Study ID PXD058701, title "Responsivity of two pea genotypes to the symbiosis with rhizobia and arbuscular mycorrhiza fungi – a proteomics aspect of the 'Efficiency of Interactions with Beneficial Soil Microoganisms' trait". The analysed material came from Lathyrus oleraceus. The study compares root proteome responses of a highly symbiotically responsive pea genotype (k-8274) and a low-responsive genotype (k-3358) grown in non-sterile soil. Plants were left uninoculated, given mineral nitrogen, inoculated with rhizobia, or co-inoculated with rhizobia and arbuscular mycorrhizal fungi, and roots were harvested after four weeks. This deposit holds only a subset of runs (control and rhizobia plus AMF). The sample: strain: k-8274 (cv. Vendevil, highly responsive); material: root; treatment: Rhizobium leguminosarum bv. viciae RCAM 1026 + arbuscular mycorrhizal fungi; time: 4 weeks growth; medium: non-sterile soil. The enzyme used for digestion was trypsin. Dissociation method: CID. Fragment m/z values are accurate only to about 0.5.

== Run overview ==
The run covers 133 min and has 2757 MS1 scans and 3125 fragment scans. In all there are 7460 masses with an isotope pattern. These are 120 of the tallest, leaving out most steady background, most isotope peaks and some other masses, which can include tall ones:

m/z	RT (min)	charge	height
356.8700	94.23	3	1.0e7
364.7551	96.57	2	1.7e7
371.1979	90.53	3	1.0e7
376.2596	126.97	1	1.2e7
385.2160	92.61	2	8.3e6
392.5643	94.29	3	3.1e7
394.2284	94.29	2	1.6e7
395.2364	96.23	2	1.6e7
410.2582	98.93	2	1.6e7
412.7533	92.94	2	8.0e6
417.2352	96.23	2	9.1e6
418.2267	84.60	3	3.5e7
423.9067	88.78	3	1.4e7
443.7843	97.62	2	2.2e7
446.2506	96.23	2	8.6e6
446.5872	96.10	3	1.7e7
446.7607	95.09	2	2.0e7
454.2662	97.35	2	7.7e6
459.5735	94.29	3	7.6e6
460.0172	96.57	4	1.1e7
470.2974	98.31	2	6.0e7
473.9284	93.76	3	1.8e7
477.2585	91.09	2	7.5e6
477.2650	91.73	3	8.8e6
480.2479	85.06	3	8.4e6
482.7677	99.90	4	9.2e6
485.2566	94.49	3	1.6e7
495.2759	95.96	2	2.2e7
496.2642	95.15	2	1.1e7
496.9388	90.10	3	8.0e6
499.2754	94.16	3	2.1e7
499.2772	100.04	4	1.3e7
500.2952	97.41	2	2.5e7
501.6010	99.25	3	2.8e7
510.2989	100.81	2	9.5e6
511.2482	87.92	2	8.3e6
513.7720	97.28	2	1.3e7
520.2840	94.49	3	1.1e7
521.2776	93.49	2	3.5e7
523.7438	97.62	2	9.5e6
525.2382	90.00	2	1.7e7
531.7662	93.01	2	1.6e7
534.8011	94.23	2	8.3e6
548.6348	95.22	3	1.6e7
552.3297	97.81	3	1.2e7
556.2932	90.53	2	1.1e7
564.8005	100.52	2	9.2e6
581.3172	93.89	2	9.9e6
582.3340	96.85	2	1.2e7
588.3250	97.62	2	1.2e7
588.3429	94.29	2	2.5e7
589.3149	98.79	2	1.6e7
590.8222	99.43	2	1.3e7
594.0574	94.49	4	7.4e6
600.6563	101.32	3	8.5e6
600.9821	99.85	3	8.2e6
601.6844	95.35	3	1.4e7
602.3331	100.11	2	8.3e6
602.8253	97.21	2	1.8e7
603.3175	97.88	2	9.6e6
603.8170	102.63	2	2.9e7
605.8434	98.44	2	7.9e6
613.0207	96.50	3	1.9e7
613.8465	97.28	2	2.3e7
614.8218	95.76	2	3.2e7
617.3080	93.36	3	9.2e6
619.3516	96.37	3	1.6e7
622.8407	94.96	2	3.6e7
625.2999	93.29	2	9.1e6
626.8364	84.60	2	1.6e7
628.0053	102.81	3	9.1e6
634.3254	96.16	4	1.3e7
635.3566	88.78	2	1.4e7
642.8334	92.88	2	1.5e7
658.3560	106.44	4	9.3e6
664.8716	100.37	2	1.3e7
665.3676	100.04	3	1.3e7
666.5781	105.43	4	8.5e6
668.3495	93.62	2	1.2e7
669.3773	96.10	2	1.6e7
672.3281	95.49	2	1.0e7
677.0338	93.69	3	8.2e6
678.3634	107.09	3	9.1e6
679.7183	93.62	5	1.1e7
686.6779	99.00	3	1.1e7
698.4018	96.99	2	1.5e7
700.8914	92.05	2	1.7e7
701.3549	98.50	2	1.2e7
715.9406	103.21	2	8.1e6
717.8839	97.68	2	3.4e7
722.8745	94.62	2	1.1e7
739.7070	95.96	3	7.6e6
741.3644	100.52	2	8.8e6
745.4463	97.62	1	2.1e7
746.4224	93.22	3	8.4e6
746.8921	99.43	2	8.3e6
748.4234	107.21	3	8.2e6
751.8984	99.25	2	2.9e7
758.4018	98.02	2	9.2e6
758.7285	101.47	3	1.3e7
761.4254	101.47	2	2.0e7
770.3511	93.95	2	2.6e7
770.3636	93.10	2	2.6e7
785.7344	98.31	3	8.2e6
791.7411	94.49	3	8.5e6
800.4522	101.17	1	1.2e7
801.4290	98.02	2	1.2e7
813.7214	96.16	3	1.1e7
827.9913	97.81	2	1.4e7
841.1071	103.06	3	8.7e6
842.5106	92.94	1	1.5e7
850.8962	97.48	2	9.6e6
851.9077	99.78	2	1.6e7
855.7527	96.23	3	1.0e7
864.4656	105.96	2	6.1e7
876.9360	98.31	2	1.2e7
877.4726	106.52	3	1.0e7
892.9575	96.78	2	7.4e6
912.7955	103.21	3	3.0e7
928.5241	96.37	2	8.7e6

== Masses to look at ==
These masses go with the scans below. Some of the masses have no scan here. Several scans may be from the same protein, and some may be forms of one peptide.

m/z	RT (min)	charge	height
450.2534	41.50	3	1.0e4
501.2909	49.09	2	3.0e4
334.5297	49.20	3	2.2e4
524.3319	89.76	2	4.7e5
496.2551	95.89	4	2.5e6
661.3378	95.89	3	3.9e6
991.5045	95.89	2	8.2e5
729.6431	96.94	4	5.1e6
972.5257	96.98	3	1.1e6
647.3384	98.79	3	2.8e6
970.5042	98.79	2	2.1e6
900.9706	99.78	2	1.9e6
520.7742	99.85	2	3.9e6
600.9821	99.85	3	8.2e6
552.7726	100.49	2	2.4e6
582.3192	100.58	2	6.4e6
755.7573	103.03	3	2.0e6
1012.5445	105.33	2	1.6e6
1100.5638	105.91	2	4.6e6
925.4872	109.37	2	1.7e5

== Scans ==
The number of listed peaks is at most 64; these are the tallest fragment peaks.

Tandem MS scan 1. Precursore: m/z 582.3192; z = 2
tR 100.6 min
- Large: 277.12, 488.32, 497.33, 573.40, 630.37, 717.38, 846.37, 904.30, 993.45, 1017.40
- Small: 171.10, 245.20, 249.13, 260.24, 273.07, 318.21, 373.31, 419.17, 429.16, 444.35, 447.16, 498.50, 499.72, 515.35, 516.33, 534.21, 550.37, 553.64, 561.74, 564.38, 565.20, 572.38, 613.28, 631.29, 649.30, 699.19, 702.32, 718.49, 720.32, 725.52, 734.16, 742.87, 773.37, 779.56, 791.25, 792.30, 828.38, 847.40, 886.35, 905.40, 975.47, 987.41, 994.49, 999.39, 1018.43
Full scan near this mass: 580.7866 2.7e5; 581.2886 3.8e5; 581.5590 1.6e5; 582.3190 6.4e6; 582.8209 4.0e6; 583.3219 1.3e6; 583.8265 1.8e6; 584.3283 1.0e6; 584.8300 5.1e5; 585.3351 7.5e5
Call: GLFESDAALLK (confidence 99%)
Ion assignments: y2 (260.24); y3 (373.31); y4 (444.35); y5 (515.35); y6 (630.37); y7 (717.38); y8 (846.37); y9 (993.45); y9^2 (497.33); b3 (318.21); b4 (447.16); b5 (534.21); b6 (649.30); b7 (720.32); b8 (791.25); b9 (904.30); b10 (1017.40); y8-H2O (828.38); y9-H2O (975.47); y9-H2O^2 (488.32); b7-H2O (702.32); b8-H2O (773.37); b9-H2O (886.35); b10-H2O (999.39); a4 (419.17); precursor-H2O^2 (573.40); y7+i (718.49); b8+i (792.30); y8+i (847.40); b9+i (905.40); y9+i (994.49); b10+i (1018.43)

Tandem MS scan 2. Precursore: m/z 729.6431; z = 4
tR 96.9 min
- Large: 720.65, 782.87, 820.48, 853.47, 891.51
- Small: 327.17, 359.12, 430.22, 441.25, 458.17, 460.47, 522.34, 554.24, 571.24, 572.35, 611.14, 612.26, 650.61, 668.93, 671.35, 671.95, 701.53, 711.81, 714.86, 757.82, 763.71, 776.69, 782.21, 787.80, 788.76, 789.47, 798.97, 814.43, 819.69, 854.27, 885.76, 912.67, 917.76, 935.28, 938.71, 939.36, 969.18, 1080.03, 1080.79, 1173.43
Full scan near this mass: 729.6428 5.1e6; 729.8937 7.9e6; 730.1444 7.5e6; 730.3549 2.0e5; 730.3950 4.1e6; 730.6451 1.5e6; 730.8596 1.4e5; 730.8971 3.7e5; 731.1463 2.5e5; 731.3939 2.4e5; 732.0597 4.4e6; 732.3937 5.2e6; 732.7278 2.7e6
Call: IMNVIGEPIDEKGELKTEHFLPIHR (confidence 99%)
Ion assignments: y4 (522.34); y15^3 (612.26); y18^3 (720.65); y20^3 (782.87); y23^3 (891.51); b3 (359.12); b4 (458.17); b5 (571.24); b5-NH3 (554.24); a4 (430.22); y14^2 or y22^3 (853.47); b5+i (572.35)

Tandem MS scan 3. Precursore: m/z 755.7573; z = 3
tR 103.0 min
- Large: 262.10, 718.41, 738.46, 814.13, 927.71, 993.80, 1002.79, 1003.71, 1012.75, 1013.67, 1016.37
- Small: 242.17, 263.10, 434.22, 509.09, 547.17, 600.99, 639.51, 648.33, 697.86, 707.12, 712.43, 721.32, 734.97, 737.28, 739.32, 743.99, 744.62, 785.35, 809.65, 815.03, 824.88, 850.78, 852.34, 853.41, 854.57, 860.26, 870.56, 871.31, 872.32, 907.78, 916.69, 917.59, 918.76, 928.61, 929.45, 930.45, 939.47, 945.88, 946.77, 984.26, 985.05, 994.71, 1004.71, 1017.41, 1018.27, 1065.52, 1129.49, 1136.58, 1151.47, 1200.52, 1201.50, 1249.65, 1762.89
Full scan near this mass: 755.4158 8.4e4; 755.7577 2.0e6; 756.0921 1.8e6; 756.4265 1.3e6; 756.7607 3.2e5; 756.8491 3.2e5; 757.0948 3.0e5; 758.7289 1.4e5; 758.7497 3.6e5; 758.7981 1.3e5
Call: LKGLNIVDLVALSGSHTIGDSR (confidence 99%)
Ion assignments: y2 (262.10); y4 (434.22); y5 (547.17); y6 (648.33); y7 (785.35); y8 (872.32); y9 (929.45); y10 (1016.37); y11 (1129.49); y12 (1200.52); y12^2 (600.99); y14^2 (707.12); y16^2 (814.13); y17^2 (870.56); y18^2 (927.71); y19^2 (984.26); y20^2 (1012.75); y21^3 (718.41); b2 (242.17); b6 (639.51); b7 (738.46); b8 (853.41); b10 (1065.52); b11 (1136.58); b12 (1249.65); b16^2 (809.65); b18^2 (916.69); b20^2 (1002.79); b20-H2O^2 (993.80); b7+i (739.32); b8+i (854.57); y9+i (930.45); y10+i (1017.41); y12+i (1201.50)

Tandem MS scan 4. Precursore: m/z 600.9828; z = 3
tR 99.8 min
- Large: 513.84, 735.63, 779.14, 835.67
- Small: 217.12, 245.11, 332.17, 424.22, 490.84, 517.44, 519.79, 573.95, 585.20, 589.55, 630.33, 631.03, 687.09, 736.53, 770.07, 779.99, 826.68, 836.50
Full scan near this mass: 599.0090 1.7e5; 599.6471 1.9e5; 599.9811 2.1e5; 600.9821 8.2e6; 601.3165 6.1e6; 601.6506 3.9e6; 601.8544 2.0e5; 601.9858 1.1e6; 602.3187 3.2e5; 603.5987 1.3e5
Call: MLSPLILGEAHYETAR (confidence 99%)
Ion assignments: y9^2 (517.44); y10^2 (573.95); y11^2 (630.33); y12^2 (687.09); y13^2 (735.63); y13^3 (490.84); y14^2 (779.14); y14^3 (519.79); y15^2 (835.67); b2 (245.11); b3 (332.17); a2 (217.12)

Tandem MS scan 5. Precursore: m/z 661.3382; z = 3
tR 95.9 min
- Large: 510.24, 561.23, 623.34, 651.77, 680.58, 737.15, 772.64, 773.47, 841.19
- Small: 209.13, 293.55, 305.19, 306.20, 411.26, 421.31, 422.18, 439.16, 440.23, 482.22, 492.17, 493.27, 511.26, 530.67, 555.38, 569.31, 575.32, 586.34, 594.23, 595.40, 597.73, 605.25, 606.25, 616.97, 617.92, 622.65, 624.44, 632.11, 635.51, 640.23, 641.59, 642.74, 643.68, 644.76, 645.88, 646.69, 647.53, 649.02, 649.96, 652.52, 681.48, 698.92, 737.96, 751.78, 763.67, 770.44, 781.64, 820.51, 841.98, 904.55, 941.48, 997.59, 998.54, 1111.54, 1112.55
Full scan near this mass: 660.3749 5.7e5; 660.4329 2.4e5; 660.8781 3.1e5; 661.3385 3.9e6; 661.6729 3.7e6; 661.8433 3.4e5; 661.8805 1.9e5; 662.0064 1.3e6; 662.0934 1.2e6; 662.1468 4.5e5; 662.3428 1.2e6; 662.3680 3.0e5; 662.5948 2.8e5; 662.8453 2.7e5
Call: DSVHAIGGPYWNVPTGRR (confidence 99%)
Ion assignments: y5 (586.34); y11^2 (651.77); y12^2 (680.58); y13^2 (737.15); y14^2 (772.64); y15^2 (841.19); y15^3 (561.23); b4 (439.16); b5 (510.24); b10 (997.59); b13^2 (698.92); y5-NH3 (569.31); b6-H2O (605.25); b6 or y10^2 (623.34); b4+i (440.23); b5+i (511.26); b6-H2O+i (606.25); b10+i (998.54)

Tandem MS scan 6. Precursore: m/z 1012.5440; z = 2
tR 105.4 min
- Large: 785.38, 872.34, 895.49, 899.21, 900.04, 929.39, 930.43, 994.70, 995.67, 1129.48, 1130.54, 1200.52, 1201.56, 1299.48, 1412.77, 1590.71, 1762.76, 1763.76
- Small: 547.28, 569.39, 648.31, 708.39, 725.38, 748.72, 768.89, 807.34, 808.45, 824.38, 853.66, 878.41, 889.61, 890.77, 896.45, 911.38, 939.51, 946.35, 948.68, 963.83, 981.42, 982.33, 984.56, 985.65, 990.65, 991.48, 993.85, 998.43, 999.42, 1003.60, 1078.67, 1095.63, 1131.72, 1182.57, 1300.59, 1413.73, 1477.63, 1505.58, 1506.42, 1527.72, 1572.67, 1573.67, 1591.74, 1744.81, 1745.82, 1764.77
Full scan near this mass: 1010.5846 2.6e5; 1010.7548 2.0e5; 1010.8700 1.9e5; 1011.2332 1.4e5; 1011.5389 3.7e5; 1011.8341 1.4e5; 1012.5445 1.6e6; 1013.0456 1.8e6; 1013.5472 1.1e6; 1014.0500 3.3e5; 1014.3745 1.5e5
Relative to scan 3, the neutral mass is about 241.18 Da lighter. The peaks in common include that scan's y5, y6, y7, y8, y9, y11 and y12. Shifted by that mass: scan 3's b10 to 824.38 (b8 here), b11 to 895.49 (b9 here).
Call: GLNIVDLVALSGSHTIGDSR (confidence 99%)
Ion assignments: y5 (547.28); y6 (648.31); y7 (785.38); y8 (872.34); y9 (929.39); y11 (1129.48); y12 (1200.52); y13 (1299.48); y14 (1412.77); y15 (1527.72); b7 (725.38); b8 (824.38); b9 (895.49); b11 (1095.63); b15 (1477.63); b16 (1590.71); b18 (1762.76); y9-H2O (911.38); y10-H2O (998.43); y12-H2O (1182.57); b7-NH3 (708.39); b8-NH3 (807.34); b9-NH3 (878.41); b10-H2O (990.65); b10-NH3 (991.48); b11-NH3 (1078.67); b18-H2O (1744.81); precursor-H2O^2 (1003.60); b9+i (896.45); y9+i (930.43); y11+i (1130.54); y12+i (1201.56); y13+i (1300.59); y14+i (1413.73); b16+i (1591.74); b18+i (1763.76)

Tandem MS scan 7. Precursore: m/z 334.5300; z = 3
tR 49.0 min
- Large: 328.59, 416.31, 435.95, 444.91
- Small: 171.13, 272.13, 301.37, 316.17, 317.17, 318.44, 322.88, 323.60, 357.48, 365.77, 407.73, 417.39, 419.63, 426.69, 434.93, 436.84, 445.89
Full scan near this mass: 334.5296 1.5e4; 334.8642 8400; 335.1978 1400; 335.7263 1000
Call: IGTEGQIRK (confidence 98%)
Ion assignments: y3 (416.31); y5^2 (301.37); y8^2 (444.91); b2 (171.13); b3 (272.13); precursor-H2O^3 (328.59); y3+i (417.39)

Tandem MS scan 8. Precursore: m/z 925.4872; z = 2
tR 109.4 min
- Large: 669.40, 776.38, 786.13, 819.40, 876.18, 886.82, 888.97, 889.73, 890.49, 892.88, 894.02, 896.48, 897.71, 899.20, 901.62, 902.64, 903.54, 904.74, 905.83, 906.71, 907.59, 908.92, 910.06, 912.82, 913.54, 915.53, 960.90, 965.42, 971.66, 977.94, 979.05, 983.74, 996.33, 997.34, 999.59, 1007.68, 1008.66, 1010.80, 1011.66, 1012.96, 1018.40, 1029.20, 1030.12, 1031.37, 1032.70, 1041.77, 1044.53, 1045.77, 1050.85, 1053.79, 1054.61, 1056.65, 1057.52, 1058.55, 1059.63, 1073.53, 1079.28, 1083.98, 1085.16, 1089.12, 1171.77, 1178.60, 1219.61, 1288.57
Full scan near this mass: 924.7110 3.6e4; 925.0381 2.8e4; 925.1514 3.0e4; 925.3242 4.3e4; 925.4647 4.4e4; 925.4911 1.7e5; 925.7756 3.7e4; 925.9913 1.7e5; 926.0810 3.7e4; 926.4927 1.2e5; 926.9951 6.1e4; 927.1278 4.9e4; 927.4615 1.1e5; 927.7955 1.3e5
Call: SGGDQNLFVLDFITPVK (confidence 60%)
Ion assignments: y7 (819.40); y10 (1178.60); y9 or b10 (1031.37)

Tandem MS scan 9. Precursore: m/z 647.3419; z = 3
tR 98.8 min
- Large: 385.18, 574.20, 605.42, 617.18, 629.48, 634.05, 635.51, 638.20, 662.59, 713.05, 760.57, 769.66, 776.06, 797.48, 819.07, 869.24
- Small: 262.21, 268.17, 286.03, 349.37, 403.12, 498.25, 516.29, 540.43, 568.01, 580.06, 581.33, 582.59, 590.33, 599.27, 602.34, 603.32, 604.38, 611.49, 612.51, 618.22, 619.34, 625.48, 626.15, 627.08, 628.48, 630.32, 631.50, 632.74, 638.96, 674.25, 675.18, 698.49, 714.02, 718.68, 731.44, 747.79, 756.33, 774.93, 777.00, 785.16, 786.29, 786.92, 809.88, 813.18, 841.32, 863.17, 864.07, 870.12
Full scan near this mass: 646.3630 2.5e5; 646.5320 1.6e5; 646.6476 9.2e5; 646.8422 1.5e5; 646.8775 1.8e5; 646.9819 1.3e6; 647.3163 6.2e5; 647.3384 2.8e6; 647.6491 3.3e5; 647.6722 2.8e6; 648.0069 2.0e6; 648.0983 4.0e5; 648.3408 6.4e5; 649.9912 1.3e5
Call: DSTVLTGGPNWDVPLGRR (confidence 90%)
Ion assignments: y10^2 (605.42); y11^2 (634.05); y12^2 (662.59); y13^2 (713.05); y14^2 (769.66); y15^2 (819.07); y16^2 (869.24); b4 (403.12); b5 (516.29); b6 (617.18); b7 (674.25); b8 (731.44); y14-H2O^2 (760.57); y16-H2O^3 (574.20); b4-H2O (385.18); b6+i (618.22)

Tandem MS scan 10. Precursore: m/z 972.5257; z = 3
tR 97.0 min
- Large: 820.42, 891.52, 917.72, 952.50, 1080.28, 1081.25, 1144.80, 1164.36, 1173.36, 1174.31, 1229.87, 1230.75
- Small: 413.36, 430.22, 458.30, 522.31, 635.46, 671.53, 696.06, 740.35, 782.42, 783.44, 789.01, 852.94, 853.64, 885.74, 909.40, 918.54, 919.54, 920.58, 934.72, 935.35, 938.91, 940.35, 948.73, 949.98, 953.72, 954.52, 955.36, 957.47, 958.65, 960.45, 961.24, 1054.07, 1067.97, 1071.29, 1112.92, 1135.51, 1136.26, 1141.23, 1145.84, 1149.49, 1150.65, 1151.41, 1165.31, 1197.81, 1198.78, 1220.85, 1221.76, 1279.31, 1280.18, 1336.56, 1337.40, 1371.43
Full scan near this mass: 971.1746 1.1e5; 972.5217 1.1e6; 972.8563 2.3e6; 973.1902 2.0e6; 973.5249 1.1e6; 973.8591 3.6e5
Same neutral mass as scan 2, at another charge and at about the same time. The peaks in common include that scan's b4, y4 and y23^3.
Call: IMNVIGEPIDEKGELKTEHFLPIHR (confidence 90%)
Ion assignments: y4 (522.31); y5 (635.46); y6 (782.42); y9 (1149.49); y13^2 (789.01); y14^2 (852.94); y15^2 (917.72); y18^2 (1080.28); y19^2 (1144.80); y20^2 (1173.36); y21^2 (1229.87); y22^2 (1279.31); y23^3 (891.52); b4 (458.30); b20^2 (1141.23); b21^2 (1197.81); b24^2 (1371.43); y20-H2O^2 (1164.36); b7-NH3 (740.35); b15^2 or y21^3 (820.42); y6+i (783.44); y9+i (1150.65)

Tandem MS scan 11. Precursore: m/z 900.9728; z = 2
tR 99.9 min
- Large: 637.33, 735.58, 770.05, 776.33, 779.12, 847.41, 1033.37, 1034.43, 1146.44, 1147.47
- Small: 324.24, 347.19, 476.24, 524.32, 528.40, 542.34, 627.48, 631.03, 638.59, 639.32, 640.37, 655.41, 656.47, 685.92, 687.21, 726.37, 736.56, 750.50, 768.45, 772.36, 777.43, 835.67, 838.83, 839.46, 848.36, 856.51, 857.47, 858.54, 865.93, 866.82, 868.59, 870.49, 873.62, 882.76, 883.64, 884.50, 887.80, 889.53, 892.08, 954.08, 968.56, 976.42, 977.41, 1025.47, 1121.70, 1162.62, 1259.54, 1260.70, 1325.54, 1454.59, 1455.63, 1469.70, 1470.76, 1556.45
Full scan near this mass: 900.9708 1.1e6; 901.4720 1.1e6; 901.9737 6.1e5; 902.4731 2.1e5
Call: MLSPLILGEAHYETAR (confidence 99%)
Ion assignments: y3 (347.19); y4 (476.24); y5 (639.32); y6 (776.33); y7 (847.41); y8 (976.42); y9 (1033.37); y10 (1146.44); y11 (1259.54); y13 (1469.70); y13^2 (735.58); y14^2 (779.12); b5 (542.34); b6 (655.41); b7 (768.45); b10 (1025.47); b11 (1162.62); b12 (1325.54); b13 (1454.59); y14-H2O^2 (770.05); b5-H2O (524.32); b6-H2O (637.33); b7-H2O (750.50); a6 (627.48); precursor-H2O^2 (892.08); y5+i (640.37); b6+i (656.47); y6+i (777.43); y7+i (848.36); y8+i (977.41); y9+i (1034.43); y10+i (1147.47); y11+i (1260.70); b13+i (1455.63); y13+i (1470.76)

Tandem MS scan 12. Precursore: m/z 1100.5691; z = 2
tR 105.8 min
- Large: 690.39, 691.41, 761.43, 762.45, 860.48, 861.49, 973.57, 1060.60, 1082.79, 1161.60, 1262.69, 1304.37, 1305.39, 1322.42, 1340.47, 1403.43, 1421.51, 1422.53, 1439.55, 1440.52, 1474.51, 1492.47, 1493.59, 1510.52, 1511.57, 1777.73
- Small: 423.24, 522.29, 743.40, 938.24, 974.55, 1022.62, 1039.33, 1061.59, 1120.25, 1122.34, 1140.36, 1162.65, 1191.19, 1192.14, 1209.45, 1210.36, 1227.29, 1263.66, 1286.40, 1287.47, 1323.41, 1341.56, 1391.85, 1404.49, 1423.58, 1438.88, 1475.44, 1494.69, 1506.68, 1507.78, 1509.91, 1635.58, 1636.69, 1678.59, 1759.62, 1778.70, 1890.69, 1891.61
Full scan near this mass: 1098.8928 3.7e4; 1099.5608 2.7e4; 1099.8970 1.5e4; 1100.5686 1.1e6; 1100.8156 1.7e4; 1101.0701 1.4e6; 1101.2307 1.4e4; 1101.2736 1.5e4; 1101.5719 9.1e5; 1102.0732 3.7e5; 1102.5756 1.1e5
Call: no peptide assigned

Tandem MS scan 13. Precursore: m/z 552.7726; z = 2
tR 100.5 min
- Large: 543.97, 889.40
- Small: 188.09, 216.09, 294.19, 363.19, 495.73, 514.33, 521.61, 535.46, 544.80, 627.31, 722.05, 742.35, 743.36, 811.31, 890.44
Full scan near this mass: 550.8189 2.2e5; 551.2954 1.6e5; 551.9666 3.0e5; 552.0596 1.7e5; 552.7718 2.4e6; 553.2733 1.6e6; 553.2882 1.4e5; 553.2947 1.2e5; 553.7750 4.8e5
Call: NTFDLGYFK (confidence 99%)
Ion assignments: y2 (294.19); y4 (514.33); y5 (627.31); y6 (742.35); y7 (889.40); b2 (216.09); b3 (363.19); b7 (811.31); a2 (188.09); precursor-H2O^2 (543.97); y6+i (743.36); y7+i (890.44)

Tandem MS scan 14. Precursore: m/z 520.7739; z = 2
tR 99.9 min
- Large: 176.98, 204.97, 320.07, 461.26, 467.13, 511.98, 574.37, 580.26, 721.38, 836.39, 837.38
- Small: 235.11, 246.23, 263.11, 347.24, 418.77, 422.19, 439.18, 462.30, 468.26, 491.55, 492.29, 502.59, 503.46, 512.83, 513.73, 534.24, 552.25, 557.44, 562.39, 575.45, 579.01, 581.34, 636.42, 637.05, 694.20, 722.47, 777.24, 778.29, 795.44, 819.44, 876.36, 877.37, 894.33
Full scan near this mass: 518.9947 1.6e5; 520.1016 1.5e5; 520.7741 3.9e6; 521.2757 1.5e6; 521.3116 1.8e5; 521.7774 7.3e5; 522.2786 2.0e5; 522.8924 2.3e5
Call: GFDFINTVK (confidence 99%)
Ion assignments: y3 (347.24); y4 (461.26); y5 (574.37); y6 (721.38); y7 (836.39); y7^2 (418.77); y8^2 (492.29); b2 (204.97); b3 (320.07); b4 (467.13); b5 (580.26); b6 (694.20); b8 (894.33); b8-H2O (876.36); a2 (176.98); a4 (439.18); a5 (552.25); precursor-H2O^2 (511.98); y4+i (462.30); b4+i (468.26); y5+i (575.45); b5+i (581.34); y6+i (722.47); y7+i (837.38)

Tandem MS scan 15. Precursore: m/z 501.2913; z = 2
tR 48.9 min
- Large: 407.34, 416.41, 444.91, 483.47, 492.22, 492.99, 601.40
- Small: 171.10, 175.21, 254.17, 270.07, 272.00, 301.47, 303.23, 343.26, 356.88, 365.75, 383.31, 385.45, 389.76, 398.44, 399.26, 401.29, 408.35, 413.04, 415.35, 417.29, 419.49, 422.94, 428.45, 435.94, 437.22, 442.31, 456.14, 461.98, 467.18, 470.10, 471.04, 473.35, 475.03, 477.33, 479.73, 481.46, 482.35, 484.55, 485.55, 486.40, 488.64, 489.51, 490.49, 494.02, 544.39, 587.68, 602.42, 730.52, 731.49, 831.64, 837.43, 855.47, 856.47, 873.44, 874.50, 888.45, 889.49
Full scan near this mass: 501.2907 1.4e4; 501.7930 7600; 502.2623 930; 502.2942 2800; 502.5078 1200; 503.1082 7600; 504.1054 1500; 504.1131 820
Call: IGTEGQIRK (confidence 99%)
Ion assignments: y2 (303.23); y3 (416.41); y5 (601.40); y6 (730.52); y7 (831.64); y8 (888.45); y8^2 (444.91); b4 (401.29); b8 (855.47); y3-H2O (398.44); y7-H2O^2 (407.34); b3-H2O (254.17); b4-H2O (383.31); precursor-H2O^2 (492.22); y3+i (417.29); y5+i (602.42); y6+i (731.49); b8+i (856.47)

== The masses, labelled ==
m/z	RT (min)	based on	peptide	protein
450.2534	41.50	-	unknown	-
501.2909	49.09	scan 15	IGTEGQIRK	Peroxidase (A0A9D4VTQ5)
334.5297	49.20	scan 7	IGTEGQIRK	Peroxidase (A0A9D4VTQ5)
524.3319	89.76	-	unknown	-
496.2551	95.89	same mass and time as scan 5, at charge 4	DSVHAIGGPYWNVPTGRR	Peroxidase (A0A9D4VTQ5)
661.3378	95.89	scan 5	DSVHAIGGPYWNVPTGRR	Peroxidase (A0A9D4VTQ5)
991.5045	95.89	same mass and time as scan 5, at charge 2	DSVHAIGGPYWNVPTGRR	Peroxidase (A0A9D4VTQ5)
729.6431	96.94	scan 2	IMNVIGEPIDEKGELKTEHFLPIHR	ATP synthase subunit beta (A0A9D4WEE2)
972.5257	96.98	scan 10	IMNVIGEPIDEKGELKTEHFLPIHR	ATP synthase subunit beta (A0A9D4WEE2)
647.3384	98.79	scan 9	DSTVLTGGPNWDVPLGRR	Peroxidase (A0A9D4YJN4)
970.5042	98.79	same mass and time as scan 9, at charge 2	DSTVLTGGPNWDVPLGRR	Peroxidase (A0A9D4YJN4)
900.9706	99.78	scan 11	MLSPLILGEAHYETAR	ATP synthase subunit beta (A0A9D4WEE2)
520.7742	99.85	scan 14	GFDFINTVK	Peroxidase (A0A9D4VTQ5)
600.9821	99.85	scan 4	MLSPLILGEAHYETAR	ATP synthase subunit beta (A0A9D4WEE2)
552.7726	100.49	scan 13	NTFDLGYFK	Peroxidase (A0A9D4VTQ5)
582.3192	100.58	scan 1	GLFESDAALLK	Peroxidase (A0A9D4VTQ5)
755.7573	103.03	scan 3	LKGLNIVDLVALSGSHTIGDSR	Peroxidase (A0A9D4YJN4)
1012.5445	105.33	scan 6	GLNIVDLVALSGSHTIGDSR	Peroxidase (A0A9D4YJN4)
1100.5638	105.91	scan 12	unknown	-
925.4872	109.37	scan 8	SGGDQNLFVLDFITPVK (uncertain)	Peroxidase (A0A9D4YJN4), if the peptide is right

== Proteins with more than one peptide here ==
- Scans 1, 5, 7, 13, 14 and 15: 5 peptides of Peroxidase (KIW84_075354, A0A9D4VTQ5). These scans cover residues 98-106, 129-146, 249-257, 264-274 and 310-318 of its 324 residues.
- Scans 2, 4, 10 and 11: 2 peptides of ATP synthase subunit beta (KIW84_065960, A0A9D4WEE2). These scans cover residues 183-207 and 448-463 of its 573 residues.
- Scans 3, 6 and 9: 3 peptides of Peroxidase (KIW84_024571, A0A9D4YJN4). These scans cover residues 135-152 and 182-203 of its 331 residues. Scan 8 may belong here too.